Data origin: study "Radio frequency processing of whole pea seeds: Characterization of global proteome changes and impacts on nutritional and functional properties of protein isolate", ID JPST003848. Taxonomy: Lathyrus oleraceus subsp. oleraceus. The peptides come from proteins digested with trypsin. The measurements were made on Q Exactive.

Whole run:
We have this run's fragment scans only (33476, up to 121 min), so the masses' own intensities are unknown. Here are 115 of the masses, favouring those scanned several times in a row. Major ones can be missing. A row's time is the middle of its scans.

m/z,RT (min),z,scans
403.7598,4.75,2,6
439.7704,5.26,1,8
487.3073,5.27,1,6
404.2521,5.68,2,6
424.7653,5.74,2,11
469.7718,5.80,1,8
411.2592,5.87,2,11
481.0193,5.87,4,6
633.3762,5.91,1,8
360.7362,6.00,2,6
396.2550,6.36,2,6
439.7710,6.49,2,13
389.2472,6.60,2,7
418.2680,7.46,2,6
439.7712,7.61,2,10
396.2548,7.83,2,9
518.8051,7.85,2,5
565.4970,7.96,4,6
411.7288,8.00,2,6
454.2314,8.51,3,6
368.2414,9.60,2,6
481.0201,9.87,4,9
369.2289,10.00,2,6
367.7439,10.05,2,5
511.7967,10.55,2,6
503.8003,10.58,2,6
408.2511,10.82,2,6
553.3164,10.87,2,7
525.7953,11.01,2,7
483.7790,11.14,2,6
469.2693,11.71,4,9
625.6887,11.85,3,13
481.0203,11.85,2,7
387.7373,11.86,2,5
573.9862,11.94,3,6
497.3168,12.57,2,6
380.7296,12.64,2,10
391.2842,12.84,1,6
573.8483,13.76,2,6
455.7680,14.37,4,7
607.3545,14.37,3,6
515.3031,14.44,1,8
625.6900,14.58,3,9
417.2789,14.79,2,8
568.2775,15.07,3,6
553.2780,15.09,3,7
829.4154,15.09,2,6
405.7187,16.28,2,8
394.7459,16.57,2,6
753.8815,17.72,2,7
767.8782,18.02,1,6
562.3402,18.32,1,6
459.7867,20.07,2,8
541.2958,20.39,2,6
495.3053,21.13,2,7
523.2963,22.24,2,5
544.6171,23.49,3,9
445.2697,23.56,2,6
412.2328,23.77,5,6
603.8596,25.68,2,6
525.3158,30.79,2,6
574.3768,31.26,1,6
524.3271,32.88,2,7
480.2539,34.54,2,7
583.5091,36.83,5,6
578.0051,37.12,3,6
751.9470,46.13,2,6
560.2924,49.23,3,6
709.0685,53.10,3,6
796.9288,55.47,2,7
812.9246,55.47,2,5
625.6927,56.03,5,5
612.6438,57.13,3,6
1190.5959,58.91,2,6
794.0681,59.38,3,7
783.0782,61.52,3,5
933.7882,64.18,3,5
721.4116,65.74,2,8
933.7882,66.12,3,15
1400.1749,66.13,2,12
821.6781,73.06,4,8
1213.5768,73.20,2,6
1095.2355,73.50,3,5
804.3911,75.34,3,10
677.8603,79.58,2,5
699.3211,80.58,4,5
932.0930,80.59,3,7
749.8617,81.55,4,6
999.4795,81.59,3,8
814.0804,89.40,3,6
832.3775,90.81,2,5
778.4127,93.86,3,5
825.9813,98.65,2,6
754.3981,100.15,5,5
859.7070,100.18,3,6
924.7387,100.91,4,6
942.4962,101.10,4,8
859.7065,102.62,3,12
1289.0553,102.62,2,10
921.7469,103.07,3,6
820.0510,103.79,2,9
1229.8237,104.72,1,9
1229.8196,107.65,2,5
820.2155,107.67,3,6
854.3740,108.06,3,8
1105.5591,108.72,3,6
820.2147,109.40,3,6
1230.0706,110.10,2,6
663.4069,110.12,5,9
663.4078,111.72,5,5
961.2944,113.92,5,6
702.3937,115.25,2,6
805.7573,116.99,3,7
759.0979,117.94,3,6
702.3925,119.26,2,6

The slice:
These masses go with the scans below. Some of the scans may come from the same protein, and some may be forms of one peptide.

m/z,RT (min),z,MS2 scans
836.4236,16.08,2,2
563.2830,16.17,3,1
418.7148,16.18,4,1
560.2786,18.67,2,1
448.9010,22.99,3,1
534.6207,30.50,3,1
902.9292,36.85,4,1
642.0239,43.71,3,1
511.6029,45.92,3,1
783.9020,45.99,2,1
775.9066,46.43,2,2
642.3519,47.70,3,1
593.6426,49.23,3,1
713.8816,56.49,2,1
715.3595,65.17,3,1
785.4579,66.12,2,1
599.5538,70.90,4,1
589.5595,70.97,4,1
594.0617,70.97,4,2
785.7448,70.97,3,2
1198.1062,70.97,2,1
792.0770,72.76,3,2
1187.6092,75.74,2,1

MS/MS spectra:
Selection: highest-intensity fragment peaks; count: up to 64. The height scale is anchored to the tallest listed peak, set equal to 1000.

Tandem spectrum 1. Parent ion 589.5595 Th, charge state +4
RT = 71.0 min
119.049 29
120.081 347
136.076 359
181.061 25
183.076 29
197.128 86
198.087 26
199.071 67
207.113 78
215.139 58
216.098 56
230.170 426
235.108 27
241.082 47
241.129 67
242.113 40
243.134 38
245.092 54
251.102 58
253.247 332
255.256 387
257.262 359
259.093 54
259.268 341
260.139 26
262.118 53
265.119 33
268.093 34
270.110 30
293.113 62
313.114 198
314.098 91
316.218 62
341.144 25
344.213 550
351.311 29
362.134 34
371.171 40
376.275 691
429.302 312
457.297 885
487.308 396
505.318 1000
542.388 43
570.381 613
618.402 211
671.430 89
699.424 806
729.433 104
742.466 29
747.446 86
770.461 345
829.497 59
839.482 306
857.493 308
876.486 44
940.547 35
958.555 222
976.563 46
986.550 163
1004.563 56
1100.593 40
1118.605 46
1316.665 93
Identified fragments: -
Top candidate: no reliable match

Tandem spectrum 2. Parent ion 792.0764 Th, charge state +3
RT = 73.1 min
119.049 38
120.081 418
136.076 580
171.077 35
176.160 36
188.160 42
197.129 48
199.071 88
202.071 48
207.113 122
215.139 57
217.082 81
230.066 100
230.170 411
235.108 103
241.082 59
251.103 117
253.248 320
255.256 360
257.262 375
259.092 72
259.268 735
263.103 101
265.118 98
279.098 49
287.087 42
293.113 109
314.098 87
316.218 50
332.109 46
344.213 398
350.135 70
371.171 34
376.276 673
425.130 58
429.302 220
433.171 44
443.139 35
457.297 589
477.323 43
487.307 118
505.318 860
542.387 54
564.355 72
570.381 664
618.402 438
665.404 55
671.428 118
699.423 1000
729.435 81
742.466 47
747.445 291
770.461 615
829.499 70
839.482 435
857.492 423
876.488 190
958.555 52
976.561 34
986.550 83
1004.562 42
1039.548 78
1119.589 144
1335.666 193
Identified fragments: y1 +K[+229.1629] = 376.276 | y2 +E = 505.318 | y3 +I = 618.402 | y4 +E = 747.445 | y5 +E = 876.488 | y6 +Y = 1039.548 | b1 +[+229.1629]-N = 344.213 | b2 +I = 457.297 | b3 +L = 570.381 | b4 +E = 699.423 | b5 +A = 770.461 | b6 +S = 857.492 | b7 +F = 1004.562 | b8 +N[+0.9840] = 1119.589 | b10 +TD = 1335.666 | y2-H2O = 487.307 | y4-H2O = 729.435 | b6-H2O = 839.482 | b7-H2O = 986.550 | a1 = 316.218 | a2 = 429.302 | a3 = 542.387 | a4 = 671.428 | a5 = 742.466 | a6 = 829.499 | a7 = 976.561 | internal N[+0.9840]T-H2O = 199.071 | internal SF-CO = 207.113 | internal N[+0.9840]T = 217.082 | internal SF = 235.108 | internal EE-H2O = 241.082 | internal DY-CO = 251.103 | internal EE = 259.092 | internal FN[+0.9840] = 263.103 | internal YE-CO = 265.118 | internal DY = 279.098 | internal YE = 293.113 | internal N[+0.9840]TD-H2O = 314.098 | internal N[+0.9840]TD = 332.109 | internal SFN[+0.9840] = 350.135 | F immonium = 120.081 | Y immonium = 136.076 | whole tag = 230.170
Top candidate: [+229.1629]-NILEASFN[+0.9840]TDYEEIEK[+229.1629]
Chance of being right: 0.99

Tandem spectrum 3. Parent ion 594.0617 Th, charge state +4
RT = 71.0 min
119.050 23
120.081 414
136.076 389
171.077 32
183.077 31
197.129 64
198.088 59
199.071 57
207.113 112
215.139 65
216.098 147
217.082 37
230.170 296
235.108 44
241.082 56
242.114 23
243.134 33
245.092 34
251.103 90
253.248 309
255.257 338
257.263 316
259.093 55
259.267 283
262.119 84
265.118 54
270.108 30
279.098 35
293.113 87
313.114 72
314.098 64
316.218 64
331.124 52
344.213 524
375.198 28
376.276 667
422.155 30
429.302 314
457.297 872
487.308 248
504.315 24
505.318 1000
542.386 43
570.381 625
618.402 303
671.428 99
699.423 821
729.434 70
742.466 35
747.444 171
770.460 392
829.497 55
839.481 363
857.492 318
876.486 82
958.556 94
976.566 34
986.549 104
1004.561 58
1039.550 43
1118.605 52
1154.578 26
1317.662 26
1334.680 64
Relative to scan 2, this peptide measures about 0.99 Da lighter. Shared peaks include that scan's b6, b7, y1, y2, y3, y4, y5 and y6. Shifted by that mass: scan 2's b8 to 1118.605, b10 to 1334.680.
Identified fragments: y1 +K[+229.1629] = 376.276 | y2 +E = 505.318 | y3 +I = 618.402 | y4 +E = 747.444 | y5 +E = 876.486 | y6 +Y = 1039.550 | y7 +D = 1154.578 | b1 +[+229.1629]-N = 344.213 | b2 +I = 457.297 | b3 +L = 570.381 | b4 +E = 699.423 | b5 +A = 770.460 | b6 +S = 857.492 | b7 +F = 1004.561 | b8 +N = 1118.605 | b10 +TD = 1334.680 | y2-H2O = 487.308 | y4-H2O = 729.434 | b6-H2O = 839.481 | b7-H2O = 986.549 | b10-NH3 = 1317.662 | a1 = 316.218 | a2 = 429.302 | a3 = 542.386 | a4 = 671.428 | a5 = 742.466 | a6 = 829.497 | a7 = 976.566 | internal NT-H2O = 198.088 | internal TD-H2O = 199.071 | internal SF-CO = 207.113 | internal LE-CO = 215.139 | internal NT = 216.098 | internal TD = 217.082 | internal SF = 235.108 | internal EE-H2O = 241.082 | internal LE = 243.134 | internal DY-CO = 251.103 | internal EE = 259.093 | internal FN = 262.119 | internal YE-CO = 265.118 | internal DY = 279.098 | internal YE = 293.113 | internal NTD-H2O = 313.114 | internal NTD = 331.124 | internal YEE = 422.155 | F immonium = 120.081 | Y immonium = 136.076 | whole tag = 230.170
Top candidate: [+229.1629]-NILEASFNTDYEEIEK[+229.1629]
Chance of being right: 0.99

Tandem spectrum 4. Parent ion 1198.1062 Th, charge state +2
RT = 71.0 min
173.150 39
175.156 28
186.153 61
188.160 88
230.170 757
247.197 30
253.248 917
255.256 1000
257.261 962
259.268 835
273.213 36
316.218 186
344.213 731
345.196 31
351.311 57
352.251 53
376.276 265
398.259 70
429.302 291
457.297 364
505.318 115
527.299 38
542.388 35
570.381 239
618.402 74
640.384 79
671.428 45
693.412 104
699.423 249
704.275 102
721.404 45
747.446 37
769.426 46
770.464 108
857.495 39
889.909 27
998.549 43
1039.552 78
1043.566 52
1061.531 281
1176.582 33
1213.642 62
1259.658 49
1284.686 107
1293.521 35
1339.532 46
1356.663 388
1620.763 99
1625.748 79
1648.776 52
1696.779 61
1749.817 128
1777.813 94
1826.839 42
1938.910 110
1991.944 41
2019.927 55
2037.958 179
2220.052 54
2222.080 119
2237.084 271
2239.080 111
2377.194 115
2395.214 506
Compared with scan 3, the neutral mass is about 21.98 Da heavier. The peaks in common include that scan's b3, b4, b5, b6, y1, y2, y3 and y4. Moved by the same mass: that scan's y6 to 1061.531.
Identified fragments: y1 +K[+229.1629] = 376.276 | y2 +E = 505.318 | y3 +I = 618.402 | y4 +E = 747.446 | y6 +YE[+21.9819] = 1061.531 | y11 = 1625.748 | y12 +A = 1696.779 | y14 +LE = 1938.910 | b1 +[+229.1629]-N = 344.213 | b2 +I = 457.297 | b3 +L = 570.381 | b4 +E = 699.423 | b5 +A = 770.464 | b6 +S = 857.495 | b12 = 1648.776 | b13 +E = 1777.813 | b15 +IE = 2019.927 | a1 = 316.218 | a2 = 429.302 | a3 = 542.388 | a4 = 671.428 | a12 = 1620.763 | a13 = 1749.817 | a15 = 1991.944 | parent = 2395.214 | whole tag = 230.170
Top candidate: [+229.1629]-NILEASFNTDYEEIEK[+229.1629] + a sodium ion in place of a proton (+21.982 Da) (site open)
Chance of being right: 0.90

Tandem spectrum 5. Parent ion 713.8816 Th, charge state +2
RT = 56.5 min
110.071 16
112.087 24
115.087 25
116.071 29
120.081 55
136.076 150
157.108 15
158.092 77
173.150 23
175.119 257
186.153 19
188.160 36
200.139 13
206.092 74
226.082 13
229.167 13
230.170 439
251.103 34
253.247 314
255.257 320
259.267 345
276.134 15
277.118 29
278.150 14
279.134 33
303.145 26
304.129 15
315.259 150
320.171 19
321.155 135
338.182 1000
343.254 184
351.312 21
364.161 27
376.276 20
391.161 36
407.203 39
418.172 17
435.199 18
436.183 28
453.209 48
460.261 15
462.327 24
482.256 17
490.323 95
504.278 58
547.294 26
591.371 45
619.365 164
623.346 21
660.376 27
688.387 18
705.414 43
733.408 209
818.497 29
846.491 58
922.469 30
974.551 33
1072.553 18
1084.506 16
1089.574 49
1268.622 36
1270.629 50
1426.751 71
Identified fragments: y1 +R = 175.119 | y2 +Y = 338.182 | y3 +N[+0.9840] = 453.209 | y8 = 1084.506 | b1 +[+229.1629]-I = 343.254 | b2 +F = 490.323 | b3 +E = 619.365 | b4 +N = 733.408 | b5 +L = 846.491 | b6 +Q = 974.551 | b7 +N[+0.9840] = 1089.574 | y1-H2O = 157.108 | y1-NH3 = 158.092 | y2-H2O = 320.171 | y2-NH3 = 321.155 | y3-H2O = 435.199 | y3-NH3 = 436.183 | b7-NH3 = 1072.553 | a1 = 315.259 | a2 = 462.327 | a3 = 591.371 | a4 = 705.414 | a5 = 818.497 | parent = 1426.751 | internal FE = 277.118 | internal FEN = 391.161 | R-NH3 immonium = 112.087 | F immonium = 120.081 | Y immonium = 136.076 | whole tag = 230.170
Top candidate: [+229.1629]-IFENLQN[+0.9840]YR
Chance of being right: 0.50
Could also be: [+229.1629]-LFENLQN[+0.9840]YR (prob. 0.50)
Leucine and isoleucine cannot be told apart here.

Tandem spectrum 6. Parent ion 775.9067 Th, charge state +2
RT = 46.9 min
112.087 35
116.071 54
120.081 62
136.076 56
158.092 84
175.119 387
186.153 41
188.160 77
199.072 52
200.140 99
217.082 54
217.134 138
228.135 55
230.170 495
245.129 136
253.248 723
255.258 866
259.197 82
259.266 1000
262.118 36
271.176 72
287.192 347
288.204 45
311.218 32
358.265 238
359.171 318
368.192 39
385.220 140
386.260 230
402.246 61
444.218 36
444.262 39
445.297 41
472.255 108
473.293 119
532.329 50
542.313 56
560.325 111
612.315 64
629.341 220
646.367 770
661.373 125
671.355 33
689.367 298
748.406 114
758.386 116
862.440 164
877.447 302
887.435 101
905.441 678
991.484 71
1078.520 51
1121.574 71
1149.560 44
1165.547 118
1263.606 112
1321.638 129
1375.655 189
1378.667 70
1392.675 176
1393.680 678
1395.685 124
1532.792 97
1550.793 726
Identified fragments: y1 +R = 175.119 | y2 +L = 288.204 | y3 +N = 402.246 | y5 +PF = 646.367 | y7 +SE = 862.440 | y8 +E = 991.484 | y9 +S = 1078.520 | y10 +S = 1165.547 | b1 +[+229.1629]-G = 287.192 | b2 +V = 386.260 | b3 +S = 473.293 | b4 +S = 560.325 | b5 +E = 689.367 | b7 +SE = 905.441 | b9 +PF = 1149.560 | b10 +N = 1263.606 | y1-NH3 = 158.092 | y2-NH3 = 271.176 | y3-NH3 = 385.220 | y5-NH3 = 629.341 | b4-H2O = 542.313 | b5-H2O = 671.355 | b6-H2O = 758.386 | b7-H2O = 887.435 | a1 = 259.197 | a2 = 358.265 | a3 = 445.297 | a4 = 532.329 | a5 = 661.373 | a7 = 877.447 | a9 = 1121.574 | parent = 1550.793 | internal PFN = 359.171 | internal PFNL = 472.255 | R-NH3 immonium = 112.087 | F immonium = 120.081 | whole tag = 230.170
Top candidate: [+229.1629]-GVSSESEPFNLR
Chance of being right: 0.99

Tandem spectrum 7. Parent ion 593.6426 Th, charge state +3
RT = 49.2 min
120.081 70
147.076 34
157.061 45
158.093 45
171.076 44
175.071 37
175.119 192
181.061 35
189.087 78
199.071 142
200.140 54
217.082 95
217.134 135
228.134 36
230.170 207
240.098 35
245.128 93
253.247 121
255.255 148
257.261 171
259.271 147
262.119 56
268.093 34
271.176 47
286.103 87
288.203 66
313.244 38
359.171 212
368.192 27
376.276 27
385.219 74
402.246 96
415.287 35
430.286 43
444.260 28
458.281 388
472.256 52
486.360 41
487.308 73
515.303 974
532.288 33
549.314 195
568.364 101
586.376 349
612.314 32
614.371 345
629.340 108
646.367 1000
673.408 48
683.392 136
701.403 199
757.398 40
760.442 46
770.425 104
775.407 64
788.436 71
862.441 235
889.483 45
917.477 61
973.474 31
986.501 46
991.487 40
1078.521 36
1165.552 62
Relative to scan 6, the neutral mass is about 228.11 Da heavier. The peaks in common include scan 6's y1, y2, y3, y5, y7, y8, y9 and y10. Shifted by that mass: that scan's b1 to 515.303 (b2 here), b2 to 614.371 (b3 here), b3 to 701.403 (b4 here), b4 to 788.436 (b5 here), b5 to 917.477 (b6 here).
Identified fragments: y1 +R = 175.119 | y2 +L = 288.203 | y3 +N = 402.246 | y4 +F = 549.314 | y5 +P = 646.367 | y6 +E = 775.407 | y7 +S = 862.441 | y8 +E = 991.487 | y9 +S = 1078.521 | y10 +S = 1165.552 | b1 +[+229.1629]-K[+100.0160] = 458.281 | b2 +G = 515.303 | b3 +V = 614.371 | b4 +S = 701.403 | b5 +S = 788.436 | b6 +E = 917.477 | y1-NH3 = 158.093 | y2-NH3 = 271.176 | y3-NH3 = 385.219 | y4-NH3 = 532.288 | y5-NH3 = 629.340 | y6-H2O = 757.398 | y8-H2O = 973.474 | b4-H2O = 683.392 | b5-H2O = 770.425 | b7-H2O = 986.501 | a1 = 430.286 | a2 = 487.308 | a3 = 586.376 | a4 = 673.408 | a5 = 760.442 | a6 = 889.483 | internal SS-CO = 147.076 | internal SS-H2O = 157.061 | internal SS = 175.071 | internal SE-CO = 189.087 | internal SE-H2O = 199.071 | internal NL-CO = 200.140 | internal SE = 217.082 | internal PF-CO = 217.134 | internal NL = 228.134 | internal PF = 245.128 | internal FN = 262.119 | internal PFN = 359.171 | internal PFNL = 472.256 | F immonium = 120.081 | whole tag = 230.170
Top candidate: [+229.1629]-K[+100.0160]GVSSESEPFNLR
Chance of being right: 0.90

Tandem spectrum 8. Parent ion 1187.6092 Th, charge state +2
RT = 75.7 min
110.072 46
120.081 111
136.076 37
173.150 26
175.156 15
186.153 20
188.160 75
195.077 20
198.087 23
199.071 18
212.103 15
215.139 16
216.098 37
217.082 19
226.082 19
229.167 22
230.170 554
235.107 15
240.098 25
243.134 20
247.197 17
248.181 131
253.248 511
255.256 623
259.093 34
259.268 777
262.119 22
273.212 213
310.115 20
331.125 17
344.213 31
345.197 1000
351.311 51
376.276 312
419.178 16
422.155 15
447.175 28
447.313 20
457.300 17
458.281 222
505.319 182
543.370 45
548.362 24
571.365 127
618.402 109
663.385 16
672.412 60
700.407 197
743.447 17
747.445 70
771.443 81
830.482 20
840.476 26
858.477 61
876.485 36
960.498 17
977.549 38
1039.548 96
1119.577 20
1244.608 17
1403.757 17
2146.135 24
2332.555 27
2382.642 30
Same neutral mass as scan 2, at another charge, but 3 min later. A modification may sit on another residue here, which would move the fragments between the two sites. Recurring here: that scan's y1, y2, y3, y4, y5 and y6.
Identified fragments: y1 +K[+229.1629] = 376.276 | y2 +E = 505.319 | y3 +I = 618.402 | y4 +E = 747.445 | y5 +E = 876.485 | y6 +Y = 1039.548 | b1 +[+229.1629]-N[+0.9840] = 345.197 | b2 +I = 458.281 | b3 +L = 571.365 | b4 +E = 700.407 | b5 +A = 771.443 | b6 +S = 858.477 | a3 = 543.370 | a4 = 672.412 | a5 = 743.447 | a6 = 830.482 | internal NT-H2O = 198.087 | internal TD-H2O = 199.071 | internal LE-CO = 215.139 | internal NT = 216.098 | internal TD = 217.082 | internal SF = 235.107 | internal LE = 243.134 | internal EE = 259.093 | internal FN = 262.119 | internal NTD = 331.125 | internal YEE = 422.155 | F immonium = 120.081 | Y immonium = 136.076 | whole tag = 230.170
Top candidate: [+229.1629]-N[+0.9840]ILEASFNTDYEEIEK[+229.1629]
Chance of being right: 0.99

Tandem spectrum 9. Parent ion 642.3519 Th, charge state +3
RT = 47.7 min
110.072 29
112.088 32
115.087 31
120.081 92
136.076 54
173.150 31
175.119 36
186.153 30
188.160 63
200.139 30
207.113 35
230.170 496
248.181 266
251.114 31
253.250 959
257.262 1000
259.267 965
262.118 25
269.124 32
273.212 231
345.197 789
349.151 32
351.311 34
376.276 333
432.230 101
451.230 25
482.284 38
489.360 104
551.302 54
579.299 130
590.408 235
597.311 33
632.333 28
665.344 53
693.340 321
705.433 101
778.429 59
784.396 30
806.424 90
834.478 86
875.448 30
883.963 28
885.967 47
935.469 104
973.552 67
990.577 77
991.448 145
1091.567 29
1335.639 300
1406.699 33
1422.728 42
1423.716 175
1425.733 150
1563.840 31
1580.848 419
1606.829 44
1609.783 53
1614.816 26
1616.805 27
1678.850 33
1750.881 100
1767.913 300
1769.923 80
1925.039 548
Identified fragments: y1 +K[+229.1629] = 376.276 | y2 +I = 489.360 | y3 +T = 590.408 | y4 +D = 705.433 | y5 +E = 834.478 | y6 +R = 990.577 | y11 = 1580.848 | b1 +[+229.1629]-N[+0.9840] = 345.197 | b2 +S = 432.230 | b3 +F = 579.299 | b4 +N = 693.340 | b5 +L = 806.424 | b6 +E = 935.469 | b7 +R = 1091.567 | b9 +ED = 1335.639 | y6-NH3 = 973.552 | a3 = 551.302 | a4 = 665.344 | a5 = 778.429 | parent = 1925.039 | internal SFN = 349.151 | R-NH3 immonium = 112.088 | F immonium = 120.081 | whole tag = 230.170
Top candidate: [+229.1629]-N[+0.9840]SFNLEREDTIK[+229.1629]
Chance of being right: 0.99

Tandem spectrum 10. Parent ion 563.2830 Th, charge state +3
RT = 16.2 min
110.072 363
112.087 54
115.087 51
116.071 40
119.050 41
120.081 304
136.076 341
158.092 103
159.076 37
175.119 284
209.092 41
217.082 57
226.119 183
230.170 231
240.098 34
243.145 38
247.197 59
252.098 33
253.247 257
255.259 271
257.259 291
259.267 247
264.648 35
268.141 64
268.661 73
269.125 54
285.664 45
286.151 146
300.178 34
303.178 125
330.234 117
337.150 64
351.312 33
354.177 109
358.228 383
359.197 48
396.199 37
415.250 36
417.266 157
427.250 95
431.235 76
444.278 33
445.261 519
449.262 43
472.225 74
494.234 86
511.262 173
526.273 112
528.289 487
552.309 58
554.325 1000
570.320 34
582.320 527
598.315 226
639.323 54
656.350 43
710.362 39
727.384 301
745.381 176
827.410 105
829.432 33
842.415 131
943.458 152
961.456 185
Identified fragments: y1 +R = 175.119 | y2 +Q = 303.178 | y3 +Q = 431.235 | y4 +P = 528.289 | y4^2 = 264.648 | y5 +Q = 656.350 | y6 +A = 727.384 | y7 +D = 842.415 | y8 +T = 943.458 | b1 +[+229.1629]-Q = 358.228 | b2 +S = 445.261 | b3 +H[+15.9949] = 598.315 | b4 +F = 745.381 | b6 +TD = 961.456 | y1-NH3 = 158.092 | y2-NH3 = 286.151 | y4-NH3 = 511.262 | y5-NH3 = 639.323 | y6-NH3 = 710.362 | b2-H2O = 427.250 | a1 = 330.234 | a2 = 417.266 | a3 = 570.320 | internal TD = 217.082 | internal QP = 226.119 | internal QPQ = 354.177 | H immonium = 110.072 | R-NH3 immonium = 112.087 | F immonium = 120.081 | whole tag = 230.170
Top candidate: [+229.1629]-QSH[+15.9949]FTDAQPQQR
Chance of being right: 0.70

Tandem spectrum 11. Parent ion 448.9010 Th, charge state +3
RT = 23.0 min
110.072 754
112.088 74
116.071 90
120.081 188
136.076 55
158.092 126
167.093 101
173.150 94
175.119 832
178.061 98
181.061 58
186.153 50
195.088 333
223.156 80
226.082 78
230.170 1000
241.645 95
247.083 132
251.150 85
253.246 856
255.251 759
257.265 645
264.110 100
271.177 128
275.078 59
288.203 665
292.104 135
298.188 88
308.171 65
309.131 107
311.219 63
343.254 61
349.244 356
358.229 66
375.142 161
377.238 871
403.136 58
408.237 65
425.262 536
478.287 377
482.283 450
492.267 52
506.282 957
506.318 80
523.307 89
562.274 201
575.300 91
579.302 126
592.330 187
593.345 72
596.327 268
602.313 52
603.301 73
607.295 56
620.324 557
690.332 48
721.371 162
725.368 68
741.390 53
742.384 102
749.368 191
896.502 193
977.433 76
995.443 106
Identified fragments: y1 +R = 175.119 | y2 +I = 288.203 | y3 +H = 425.262 | y4 +G = 482.283 | y4^2 = 241.645 | y5 +N = 596.327 | y6 +E = 725.368 | b1 +[+229.1629]-F = 377.238 | b2 +E = 506.282 | b3 +N = 620.324 | b4 +E = 749.368 | y1-NH3 = 158.092 | y2-NH3 = 271.177 | y3-NH3 = 408.237 | y5-NH3 = 579.302 | b3-H2O = 602.313 | b3-NH3 = 603.301 | a1 = 349.244 | a2 = 478.287 | a3 = 592.330 | a4 = 721.371 | internal GH-CO = 167.093 | internal GH = 195.088 | internal HI-CO = 223.156 | internal HI = 251.150 | internal GHI = 308.171 | internal NGH = 309.131 | H immonium = 110.072 | R-NH3 immonium = 112.088 | F immonium = 120.081 | whole tag = 230.170
Top candidate: [+229.1629]-FENENGHIR
Chance of being right: 0.99

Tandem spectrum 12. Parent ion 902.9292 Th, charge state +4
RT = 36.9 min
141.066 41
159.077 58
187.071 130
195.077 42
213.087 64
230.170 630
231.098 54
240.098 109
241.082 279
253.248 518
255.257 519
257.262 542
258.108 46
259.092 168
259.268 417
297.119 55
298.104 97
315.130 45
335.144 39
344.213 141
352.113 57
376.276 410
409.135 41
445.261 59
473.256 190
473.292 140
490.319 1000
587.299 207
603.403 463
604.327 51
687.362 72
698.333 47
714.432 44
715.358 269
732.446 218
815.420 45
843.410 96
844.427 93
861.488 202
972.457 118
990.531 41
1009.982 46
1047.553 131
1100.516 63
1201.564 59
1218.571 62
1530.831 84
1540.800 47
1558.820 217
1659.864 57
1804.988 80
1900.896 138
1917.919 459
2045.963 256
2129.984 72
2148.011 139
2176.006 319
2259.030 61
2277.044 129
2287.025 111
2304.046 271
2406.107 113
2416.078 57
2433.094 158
Identified fragments: y1 +K[+229.1629] = 376.276 | y2 +N = 490.319 | y3 +I = 603.403 | y4 +E = 732.446 | y5 +E = 861.488 | y6 +E = 990.531 | y7 +G = 1047.553 | b1 +[+229.1629]-N = 344.213 | b2 +E = 473.256 | b3 +N = 587.299 | b4 +Q = 715.358 | b5 +Q = 843.410 | b6 +E = 972.457 | b7 +Q = 1100.516 | b8 +T = 1201.564 | b9 +K[+229.1629] = 1558.820 | b12 +EDD = 1917.919 | b14 +EE = 2176.006 | y2-NH3 = 473.292 | y4-H2O = 714.432 | b4-NH3 = 698.333 | b9-H2O = 1540.800 | b12-NH3 = 1900.896 | b15-H2O = 2287.025 | b16-H2O = 2416.078 | a2 = 445.261 | a4 = 687.362 | a5 = 815.420 | a9 = 1530.831 | a14 = 2148.011 | internal GE-CO = 159.077 | internal GE = 187.071 | internal EE-CO = 231.098 | internal QE-H2O = 240.098 | internal EE-H2O = 241.082 | internal QE = 258.108 | internal EE = 259.092 | internal EQG-H2O = 297.119 | internal EQG = 315.130 | whole tag = 230.170
Top candidate: [+229.1629]-NENQQEQTK[+229.1629]EDDEEEEQGEEEINK[+229.1629]
Chance of being right: 0.99

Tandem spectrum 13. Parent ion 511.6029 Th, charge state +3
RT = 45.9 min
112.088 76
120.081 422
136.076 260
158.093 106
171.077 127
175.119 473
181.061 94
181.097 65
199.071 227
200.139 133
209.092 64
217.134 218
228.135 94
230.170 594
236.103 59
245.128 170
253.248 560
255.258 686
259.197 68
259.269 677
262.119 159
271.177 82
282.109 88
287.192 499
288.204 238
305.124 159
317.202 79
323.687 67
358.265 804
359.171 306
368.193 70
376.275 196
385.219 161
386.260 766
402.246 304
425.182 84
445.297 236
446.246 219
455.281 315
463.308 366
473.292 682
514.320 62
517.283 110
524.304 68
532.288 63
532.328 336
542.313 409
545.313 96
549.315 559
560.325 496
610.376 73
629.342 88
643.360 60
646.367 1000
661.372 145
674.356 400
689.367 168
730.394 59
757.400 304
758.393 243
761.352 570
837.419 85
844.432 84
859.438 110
Against scan 6, this peptide measures about 18.01 Da lighter. The peaks in common include that scan's b2, b3, b4, b5, y1, y2, y3 and y5. Moved by the same mass: scan 6's y7 to 844.432.
Identified fragments: y1 +R = 175.119 | y2 +L = 288.204 | y3 +N = 402.246 | y4 +F = 549.315 | y5 +P = 646.367 | y5^2 = 323.687 | y7 +S[-18.0106]E = 844.432 | b1 +[+229.1629]-G = 287.192 | b2 +V = 386.260 | b3 +S = 473.292 | b4 +S = 560.325 | b5 +E = 689.367 | b6 +S[-18.0106] = 758.393 | y1-NH3 = 158.093 | y2-NH3 = 271.177 | y3-NH3 = 385.219 | y4-NH3 = 532.288 | y5-NH3 = 629.342 | y6-H2O = 757.400 | b3-H2O = 455.281 | b4-H2O = 542.313 | a1 = 259.197 | a2 = 358.265 | a3 = 445.297 | a4 = 532.328 | a5 = 661.372 | a6 = 730.394 | internal ES[-18.0106]-CO = 171.077 | internal ES[-18.0106]-H2O = 181.061 | internal ES[-18.0106] = 199.071 | internal NL-CO = 200.139 | internal PF-CO = 217.134 | internal NL = 228.135 | internal PF = 245.128 | internal FN = 262.119 | internal PFN = 359.171 | R-NH3 immonium = 112.088 | F immonium = 120.081 | whole tag = 230.170
Top candidate: [+229.1629]-GVSSES[-18.0106]EPFNLR
Chance of being right: 0.50
Could also be: [+229.1629]-GVSSESE[-18.0106]PFNLR (prob. 0.35)
The site of the modification is ambiguous.

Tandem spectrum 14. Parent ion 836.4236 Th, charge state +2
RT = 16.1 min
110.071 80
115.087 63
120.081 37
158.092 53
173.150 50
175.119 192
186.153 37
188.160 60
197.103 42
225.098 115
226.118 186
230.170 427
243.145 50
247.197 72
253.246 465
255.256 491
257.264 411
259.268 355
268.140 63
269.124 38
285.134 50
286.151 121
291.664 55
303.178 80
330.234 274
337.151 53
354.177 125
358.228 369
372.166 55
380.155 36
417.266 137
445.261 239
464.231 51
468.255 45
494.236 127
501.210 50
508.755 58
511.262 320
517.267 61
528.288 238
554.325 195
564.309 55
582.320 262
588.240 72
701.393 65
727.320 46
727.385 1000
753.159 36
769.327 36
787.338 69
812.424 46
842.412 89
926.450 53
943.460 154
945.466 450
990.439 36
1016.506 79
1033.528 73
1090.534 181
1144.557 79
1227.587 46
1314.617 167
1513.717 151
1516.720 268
Identified fragments: y1 +R = 175.119 | y2 +Q = 303.178 | y4 +PQ = 528.288 | y6 +AQ = 727.385 | y7 +D = 842.412 | y8 +T = 943.460 | y9 +F = 1090.534 | y10 +H = 1227.587 | y11 +S = 1314.617 | b1 +[+229.1629]-Q = 358.228 | b2 +S = 445.261 | b3 +H = 582.320 | b6 +FTD = 945.466 | b7 +A = 1016.506 | b7^2 = 508.755 | b8 +Q = 1144.557 | y1-NH3 = 158.092 | y2-NH3 = 286.151 | y4-NH3 = 511.262 | b3-H2O = 564.309 | b5-H2O = 812.424 | b6-H2O^2 = 464.231 | a1 = 330.234 | a2 = 417.266 | a3 = 554.325 | internal SH-CO = 197.103 | internal SH = 225.098 | internal QP = 226.118 | internal HF = 285.134 | internal QPQ = 354.177 | internal SHF = 372.166 | internal HFTD = 501.210 | H immonium = 110.071 | F immonium = 120.081 | whole tag = 230.170
Top candidate: [+229.1629]-QSHFTDAQPQQR
Chance of being right: 0.99

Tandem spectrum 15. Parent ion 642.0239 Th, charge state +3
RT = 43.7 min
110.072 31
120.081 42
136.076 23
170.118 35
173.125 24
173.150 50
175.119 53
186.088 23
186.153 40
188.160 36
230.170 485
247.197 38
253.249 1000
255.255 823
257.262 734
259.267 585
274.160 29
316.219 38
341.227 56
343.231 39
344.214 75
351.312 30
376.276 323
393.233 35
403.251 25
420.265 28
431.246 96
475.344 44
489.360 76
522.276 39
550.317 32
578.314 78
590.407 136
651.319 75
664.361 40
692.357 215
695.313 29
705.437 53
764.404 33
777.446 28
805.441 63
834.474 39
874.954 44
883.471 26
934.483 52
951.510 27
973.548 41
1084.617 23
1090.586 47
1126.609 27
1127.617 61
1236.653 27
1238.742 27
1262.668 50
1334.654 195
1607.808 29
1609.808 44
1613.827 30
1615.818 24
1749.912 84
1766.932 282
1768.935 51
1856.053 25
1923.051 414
Against scan 9, the neutral mass is about 0.98 Da lighter. Recurring here: that scan's y1, y2, y3, y4 and y5. Shifted by that mass: that scan's b1 to 344.214, b2 to 431.246, b3 to 578.314, b4 to 692.357, b5 to 805.441.
Identified fragments: y1 +K[+229.1629] = 376.276 | y2 +I = 489.360 | y3 +T = 590.407 | y4 +D = 705.437 | y5 +E = 834.474 | b1 +[+229.1629]-N = 344.214 | b2 +S = 431.246 | b3 +F = 578.314 | b4 +N = 692.357 | b5 +L = 805.441 | b6 +E = 934.483 | b7 +R = 1090.586 | b9 +ED = 1334.654 | y6-NH3 = 973.548 | a1 = 316.219 | a2 = 403.251 | a3 = 550.317 | a4 = 664.361 | a5 = 777.446 | F immonium = 120.081 | whole tag = 230.170
Top candidate: [+229.1629]-NSFNLEREDTIK[+229.1629]
Chance of being right: 0.99

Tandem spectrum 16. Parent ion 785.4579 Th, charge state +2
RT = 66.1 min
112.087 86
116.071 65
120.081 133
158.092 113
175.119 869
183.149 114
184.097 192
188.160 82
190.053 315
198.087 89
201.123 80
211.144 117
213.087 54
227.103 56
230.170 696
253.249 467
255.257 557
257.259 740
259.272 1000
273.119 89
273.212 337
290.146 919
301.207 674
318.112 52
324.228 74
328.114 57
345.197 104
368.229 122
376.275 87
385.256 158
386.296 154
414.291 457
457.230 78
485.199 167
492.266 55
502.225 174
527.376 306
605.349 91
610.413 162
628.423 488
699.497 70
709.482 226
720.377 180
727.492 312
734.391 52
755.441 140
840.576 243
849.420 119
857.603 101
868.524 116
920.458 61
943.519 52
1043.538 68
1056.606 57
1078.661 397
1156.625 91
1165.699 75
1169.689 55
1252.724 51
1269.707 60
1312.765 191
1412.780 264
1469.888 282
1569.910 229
Identified fragments: y1 +R = 175.119 | y2 +D = 290.146 | y4 +PD = 502.225 | y8 = 1043.538 | y9 +L = 1156.625 | y10 +I = 1269.707 | b1 +[+229.1629]-A = 301.207 | b2 +I = 414.291 | b3 +L = 527.376 | b4 +T = 628.423 | b5 +V = 727.492 | b6 +L = 840.576 | y1-NH3 = 158.092 | y2-NH3 = 273.119 | y4-NH3 = 485.199 | b4-H2O = 610.413 | b5-H2O = 709.482 | a1 = 273.212 | a2 = 386.296 | a5 = 699.497 | parent = 1569.910 | internal TV = 201.123 | internal PD = 213.087 | internal PDD = 328.114 | R-NH3 immonium = 112.087 | whole tag = 230.170
Top candidate: [+229.1629]-AILTVLK[+100.0160]PDDR
Chance of being right: 0.90

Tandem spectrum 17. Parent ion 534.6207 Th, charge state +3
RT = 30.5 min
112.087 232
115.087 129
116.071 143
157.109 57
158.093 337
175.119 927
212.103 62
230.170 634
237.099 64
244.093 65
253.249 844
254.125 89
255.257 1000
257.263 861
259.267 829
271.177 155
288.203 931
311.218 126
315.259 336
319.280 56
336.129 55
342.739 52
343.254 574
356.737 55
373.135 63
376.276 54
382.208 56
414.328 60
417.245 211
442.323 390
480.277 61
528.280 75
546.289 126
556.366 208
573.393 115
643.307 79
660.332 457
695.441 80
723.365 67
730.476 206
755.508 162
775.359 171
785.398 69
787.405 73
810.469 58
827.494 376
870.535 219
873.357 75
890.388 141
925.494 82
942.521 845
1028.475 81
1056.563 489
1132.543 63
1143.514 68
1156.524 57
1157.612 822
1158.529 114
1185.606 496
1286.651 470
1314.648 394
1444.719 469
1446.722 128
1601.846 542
Identified fragments: y1 +R = 175.119 | y2 +L = 288.203 | y3 +E = 417.245 | y4 +E = 546.289 | y5 +N = 660.332 | y6 +D = 775.359 | y7 +D = 890.388 | b1 +[+229.1629]-L = 343.254 | b2 +V = 442.323 | b3 +N = 556.366 | b4^2 +R = 356.737 | b5 +D = 827.494 | b6 +D = 942.521 | b7 +N = 1056.563 | b8 +E = 1185.606 | b9 +E = 1314.648 | y1-H2O = 157.109 | y1-NH3 = 158.093 | y2-NH3 = 271.177 | y4-H2O = 528.280 | y5-NH3 = 643.307 | y7-NH3 = 873.357 | y8-H2O = 1028.475 | b4-NH3 = 695.441 | b5-NH3 = 810.469 | b6-NH3 = 925.494 | a1 = 315.259 | a2 = 414.328 | a8 = 1157.612 | a9 = 1286.651 | parent = 1601.846 | internal NE = 244.093 | internal NEE = 373.135 | R-NH3 immonium = 112.087 | whole tag = 230.170
Top candidate: [+229.1629]-LVNRDDNEELR
Chance of being right: 0.99

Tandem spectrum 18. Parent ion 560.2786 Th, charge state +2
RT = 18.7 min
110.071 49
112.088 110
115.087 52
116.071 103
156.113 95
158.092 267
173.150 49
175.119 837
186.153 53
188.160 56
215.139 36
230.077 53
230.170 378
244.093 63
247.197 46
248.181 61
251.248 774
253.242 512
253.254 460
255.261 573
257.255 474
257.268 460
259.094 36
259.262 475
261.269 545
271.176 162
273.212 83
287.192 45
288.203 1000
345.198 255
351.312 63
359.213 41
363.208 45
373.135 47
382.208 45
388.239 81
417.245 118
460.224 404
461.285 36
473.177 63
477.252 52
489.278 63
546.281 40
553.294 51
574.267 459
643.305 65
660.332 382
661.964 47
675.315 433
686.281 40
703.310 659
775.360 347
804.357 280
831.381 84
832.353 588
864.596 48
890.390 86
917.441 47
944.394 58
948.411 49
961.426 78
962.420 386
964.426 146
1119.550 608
Compared with scan 17, the neutral mass is about 482.30 Da lighter. Shared peaks include scan 17's y1, y2, y3, y5 and y6. Moved by the same mass: that scan's b5 to 345.198 (b1 here), b6 to 460.224 (b2 here), b7 to 574.267 (b3 here), b8 to 703.310 (b4 here), b9 to 832.353 (b5 here).
Identified fragments: y1 +R = 175.119 | y2 +L = 288.203 | y3 +E = 417.245 | y5 +NE = 660.332 | y6 +D = 775.360 | b1 +[+229.1629]-D = 345.198 | b2 +D = 460.224 | b3 +N = 574.267 | b4 +E = 703.310 | b5 +E = 832.353 | y1-NH3 = 158.092 | y2-NH3 = 271.176 | y5-NH3 = 643.305 | b4-NH3 = 686.281 | a4 = 675.315 | a5 = 804.357 | parent = 1119.550 | internal NEE = 373.135 | R-NH3 immonium = 112.088 | whole tag = 230.170
Top candidate: [+229.1629]-DDNEELR
Chance of being right: 0.99

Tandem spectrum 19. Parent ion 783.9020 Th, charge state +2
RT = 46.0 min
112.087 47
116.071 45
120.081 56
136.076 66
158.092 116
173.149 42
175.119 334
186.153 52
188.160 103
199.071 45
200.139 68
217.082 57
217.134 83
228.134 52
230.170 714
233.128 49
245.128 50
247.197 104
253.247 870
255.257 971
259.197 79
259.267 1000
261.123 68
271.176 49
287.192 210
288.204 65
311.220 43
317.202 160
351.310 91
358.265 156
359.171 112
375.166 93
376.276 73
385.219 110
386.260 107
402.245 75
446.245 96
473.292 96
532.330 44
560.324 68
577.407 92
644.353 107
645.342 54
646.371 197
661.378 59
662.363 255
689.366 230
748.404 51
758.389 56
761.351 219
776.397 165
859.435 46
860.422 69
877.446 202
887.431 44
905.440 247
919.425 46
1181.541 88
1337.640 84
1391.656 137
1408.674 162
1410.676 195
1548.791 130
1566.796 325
Compared with scan 6, this peptide measures about 15.99 Da heavier. Recurring here: that scan's b2, b3, b4, b5, b7, y1, y2 and y3. Shifted by that mass: that scan's y5 to 662.363, y10 to 1181.541.
Identified fragments: y1 +R = 175.119 | y2 +L = 288.204 | y3 +N = 402.245 | y5 +P[+15.9949]F = 662.363 | y10 = 1181.541 | b1 +[+229.1629]-G = 287.192 | b2 +V = 386.260 | b3 +S = 473.292 | b4 +S = 560.324 | b5 +E = 689.366 | b6 +S = 776.397 | b7 +E = 905.440 | y1-NH3 = 158.092 | y2-NH3 = 271.176 | y3-NH3 = 385.219 | y7-H2O = 860.422 | b6-H2O = 758.389 | b7-H2O = 887.431 | a1 = 259.197 | a2 = 358.265 | a4 = 532.330 | a6 = 748.404 | a7 = 877.446 | parent = 1566.796 | internal P[+15.9949]FN = 375.166 | R-NH3 immonium = 112.087 | F immonium = 120.081 | whole tag = 230.170
Top candidate: [+229.1629]-GVSSESEP[+15.9949]FNLR
Chance of being right: 0.75

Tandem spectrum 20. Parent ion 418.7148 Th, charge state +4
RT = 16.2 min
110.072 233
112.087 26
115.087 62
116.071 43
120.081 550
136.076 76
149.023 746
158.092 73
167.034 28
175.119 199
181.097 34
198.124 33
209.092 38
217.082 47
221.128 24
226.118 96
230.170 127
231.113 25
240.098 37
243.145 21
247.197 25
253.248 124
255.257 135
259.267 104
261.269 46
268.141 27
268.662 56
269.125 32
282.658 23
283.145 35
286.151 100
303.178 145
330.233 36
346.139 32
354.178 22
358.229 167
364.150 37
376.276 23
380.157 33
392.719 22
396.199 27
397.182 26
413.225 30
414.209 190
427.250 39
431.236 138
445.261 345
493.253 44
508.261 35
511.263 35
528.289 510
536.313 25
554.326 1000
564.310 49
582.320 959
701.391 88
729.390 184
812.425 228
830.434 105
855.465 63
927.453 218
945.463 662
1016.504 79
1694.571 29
The same neutral mass as scan 14, in a different charge state and at about the same time. Recurring here: scan 14's b1, b2, b3, b6, b7, y1, y2 and y4.
Identified fragments: y1 +R = 175.119 | y2 +Q = 303.178 | y3 +Q = 431.236 | y4 +P = 528.289 | b1 +[+229.1629]-Q = 358.229 | b2 +S = 445.261 | b3 +H = 582.320 | b4 +F = 729.390 | b5 +T = 830.434 | b6 +D = 945.463 | b7 +A = 1016.504 | y1-NH3 = 158.092 | y2-NH3 = 286.151 | y3-H2O = 413.225 | y4-NH3 = 511.263 | b2-H2O = 427.250 | b3-H2O = 564.310 | b3-H2O^2 = 282.658 | b5-H2O = 812.425 | b6-H2O = 927.453 | a1 = 330.233 | a3 = 554.326 | a4 = 701.391 | parent-H2O^4 = 414.209 | internal QP-CO = 198.124 | internal TD = 217.082 | internal QP = 226.118 | internal FTD-H2O = 346.139 | internal QPQ = 354.178 | internal FTD = 364.150 | H immonium = 110.072 | R-NH3 immonium = 112.087 | F immonium = 120.081 | whole tag = 230.170
Top candidate: [+229.1629]-QSHFTDAQPQQR
Chance of being right: 0.99

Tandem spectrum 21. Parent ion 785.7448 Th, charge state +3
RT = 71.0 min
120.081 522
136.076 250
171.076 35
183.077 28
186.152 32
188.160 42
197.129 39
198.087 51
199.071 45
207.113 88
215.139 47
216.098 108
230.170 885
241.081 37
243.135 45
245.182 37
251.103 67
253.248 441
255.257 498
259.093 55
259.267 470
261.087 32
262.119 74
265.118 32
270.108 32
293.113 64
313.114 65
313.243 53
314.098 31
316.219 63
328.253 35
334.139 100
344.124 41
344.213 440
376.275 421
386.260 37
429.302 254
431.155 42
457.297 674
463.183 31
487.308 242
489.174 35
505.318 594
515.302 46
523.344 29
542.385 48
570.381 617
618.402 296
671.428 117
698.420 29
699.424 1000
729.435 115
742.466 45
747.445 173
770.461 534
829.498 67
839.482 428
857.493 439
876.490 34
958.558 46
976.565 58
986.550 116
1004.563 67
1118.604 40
Identified fragments: -
Top candidate: no peptide assigned

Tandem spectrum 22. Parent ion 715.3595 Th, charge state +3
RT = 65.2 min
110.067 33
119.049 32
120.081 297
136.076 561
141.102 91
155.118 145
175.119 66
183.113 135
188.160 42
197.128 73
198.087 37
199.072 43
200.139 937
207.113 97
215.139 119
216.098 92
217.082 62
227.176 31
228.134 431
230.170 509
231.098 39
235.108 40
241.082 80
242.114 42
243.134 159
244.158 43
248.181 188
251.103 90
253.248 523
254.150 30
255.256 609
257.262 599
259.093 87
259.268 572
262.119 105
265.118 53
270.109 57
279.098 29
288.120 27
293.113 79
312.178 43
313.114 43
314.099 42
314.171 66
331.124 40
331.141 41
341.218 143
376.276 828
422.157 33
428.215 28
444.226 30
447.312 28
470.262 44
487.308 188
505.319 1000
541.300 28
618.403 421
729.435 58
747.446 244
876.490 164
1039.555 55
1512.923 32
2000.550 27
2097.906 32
Compared with scan 3, the neutral mass is about 229.16 Da lighter. Shared peaks include scan 3's y1, y2, y3, y4, y5 and y6. Shifted by that mass: scan 3's b2 to 228.134, b3 to 341.218, b4 to 470.262, b5 to 541.300.
Identified fragments: y1 +K[+229.1629] = 376.276 | y2 +E = 505.319 | y3 +I = 618.403 | y4 +E = 747.446 | y5 +E = 876.490 | y6 +Y = 1039.555 | b2 +NI = 228.134 | b3 +L = 341.218 | b4 +E = 470.262 | b5 +A = 541.300 | y2-H2O = 487.308 | y2-H2O^2 = 244.158 | y4-H2O = 729.435 | a2 = 200.139 | internal NT-H2O = 198.087 | internal TD-H2O = 199.072 | internal SF-CO = 207.113 | internal LE-CO = 215.139 | internal NT = 216.098 | internal TD = 217.082 | internal IL = 227.176 | internal EE-CO = 231.098 | internal SF = 235.108 | internal EE-H2O = 241.082 | internal LE = 243.134 | internal DY-CO = 251.103 | internal EE = 259.093 | internal FN = 262.119 | internal YE-CO = 265.118 | internal EAS-H2O = 270.109 | internal DY = 279.098 | internal EAS = 288.120 | internal YE = 293.113 | internal NTD-H2O = 313.114 | internal LEA = 314.171 | internal NTD = 331.124 | internal YEE = 422.157 | F immonium = 120.081 | Y immonium = 136.076 | whole tag = 230.170
Top candidate: NILEASFNTDYEEIEK[+229.1629]
Chance of being right: 0.99

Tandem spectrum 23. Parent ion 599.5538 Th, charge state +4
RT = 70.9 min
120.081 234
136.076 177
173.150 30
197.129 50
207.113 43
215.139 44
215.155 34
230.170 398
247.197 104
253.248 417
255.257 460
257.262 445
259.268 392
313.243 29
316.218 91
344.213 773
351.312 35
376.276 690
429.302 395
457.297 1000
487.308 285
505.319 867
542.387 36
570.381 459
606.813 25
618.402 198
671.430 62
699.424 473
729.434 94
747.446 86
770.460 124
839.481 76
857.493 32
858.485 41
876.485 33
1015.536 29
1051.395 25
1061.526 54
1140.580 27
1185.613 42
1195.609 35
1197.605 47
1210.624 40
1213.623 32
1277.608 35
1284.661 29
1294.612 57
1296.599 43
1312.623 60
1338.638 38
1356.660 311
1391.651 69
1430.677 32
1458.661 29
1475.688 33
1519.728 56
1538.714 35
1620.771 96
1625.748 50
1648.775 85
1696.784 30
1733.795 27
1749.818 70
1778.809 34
Same neutral mass as scan 4, at another charge and at about the same time. A modification may sit on another residue here, which would move the fragments between the two sites. The peaks in common include that scan's b6, b12, y1, y2, y3, y4, y11 and y12.
Identified fragments: y1 +K[+229.1629] = 376.276 | y2 +E = 505.319 | y3 +I = 618.402 | y4 +E = 747.446 | y5 +E = 876.485 | y8 +TD[+21.9819]Y = 1277.608 | y9 +N = 1391.651 | y10 +F = 1538.714 | y11 +S = 1625.748 | y12 +A = 1696.784 | b1 +[+229.1629]-N = 344.213 | b2 +I = 457.297 | b3 +L = 570.381 | b4 +E = 699.424 | b5 +A = 770.460 | b6 +S = 857.493 | b10 = 1356.660 | b11 +Y = 1519.728 | b12 +E = 1648.775 | y2-H2O = 487.308 | y4-H2O = 729.434 | y5-H2O = 858.485 | b6-H2O = 839.481 | a1 = 316.218 | a2 = 429.302 | a3 = 542.387 | a4 = 671.430 | a12 = 1620.771 | F immonium = 120.081 | Y immonium = 136.076 | whole tag = 230.170
Top candidate: [+229.1629]-NILEASFNTDYEEIEK[+229.1629] with a sodium ion in place of a proton (+21.982 Da); the site is not settled
Chance of being right: 0.90

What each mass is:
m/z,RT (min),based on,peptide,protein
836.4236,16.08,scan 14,[+229.1629]-QSHFTDAQPQQR,a variant or close relative of Vicilin (P13918)
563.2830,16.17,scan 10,[+229.1629]-QSH[+15.9949]FTDAQPQQR (uncertain),"a variant or close relative of Vicilin (P13918), if the peptide is right"
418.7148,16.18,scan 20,[+229.1629]-QSHFTDAQPQQR,a variant or close relative of Vicilin (P13918)
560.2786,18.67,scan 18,[+229.1629]-DDNEELR,Vicilin (P13918)
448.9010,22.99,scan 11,[+229.1629]-FENENGHIR,Vicilin (P13918) (or a close relative)
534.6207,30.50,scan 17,[+229.1629]-LVNRDDNEELR,Vicilin (P13918)
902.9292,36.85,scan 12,[+229.1629]-NENQQEQTK[+229.1629]EDDEEEEQGEEEINK[+229.1629],a variant or close relative of Vicilin (P13918)
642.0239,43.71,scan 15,[+229.1629]-NSFNLEREDTIK[+229.1629],a variant or close relative of Vicilin (P13918)
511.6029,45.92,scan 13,[+229.1629]-GVSSES[-18.0106]EPFNLR (site uncertain),a variant or close relative of Vicilin (P13918)
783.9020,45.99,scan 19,[+229.1629]-GVSSESEP[+15.9949]FNLR (uncertain),"a variant or close relative of Vicilin (P13918), if the peptide is right"
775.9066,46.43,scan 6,[+229.1629]-GVSSESEPFNLR,a variant or close relative of Vicilin (P13918)
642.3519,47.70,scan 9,[+229.1629]-N[+0.9840]SFNLEREDTIK[+229.1629],a variant or close relative of Vicilin (P13918)
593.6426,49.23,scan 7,[+229.1629]-K[+100.0160]GVSSESEPFNLR,a variant or close relative of Vicilin (P13918)
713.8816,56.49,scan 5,[+229.1629]-IFENLQN[+0.9840]YR (I or L uncertain),Vicilin (P13918) (or a close relative)
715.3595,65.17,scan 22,NILEASFNTDYEEIEK[+229.1629],Vicilin (P13918)
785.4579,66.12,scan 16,[+229.1629]-AILTVLK[+100.0160]PDDR,Vicilin (P13918)
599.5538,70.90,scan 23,"[+229.1629]-NILEASFNTDYEEIEK[+229.1629], carrying a sodium ion in place of a proton (+21.982 Da) at an undetermined site",Vicilin (P13918)
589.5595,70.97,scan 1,unknown,-
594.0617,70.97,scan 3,[+229.1629]-NILEASFNTDYEEIEK[+229.1629],Vicilin (P13918)
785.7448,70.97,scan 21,unknown,-
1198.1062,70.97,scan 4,[+229.1629]-NILEASFNTDYEEIEK[+229.1629] with a sodium ion in place of a proton (+21.982 Da) (unlocalised),Vicilin (P13918)
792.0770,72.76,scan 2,[+229.1629]-NILEASFN[+0.9840]TDYEEIEK[+229.1629],Vicilin (P13918)
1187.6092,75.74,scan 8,[+229.1629]-N[+0.9840]ILEASFNTDYEEIEK[+229.1629],Vicilin (P13918)

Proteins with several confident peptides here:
- Scans 2, 3, 4, 5, 6, 7, 8, 9, 11, 12, 13, 14, 15, 16, 17, 18, 20, 22 and 23: 11 peptides of Vicilin (P13918) or of its close relatives. Scans 10 and 19 may belong here too.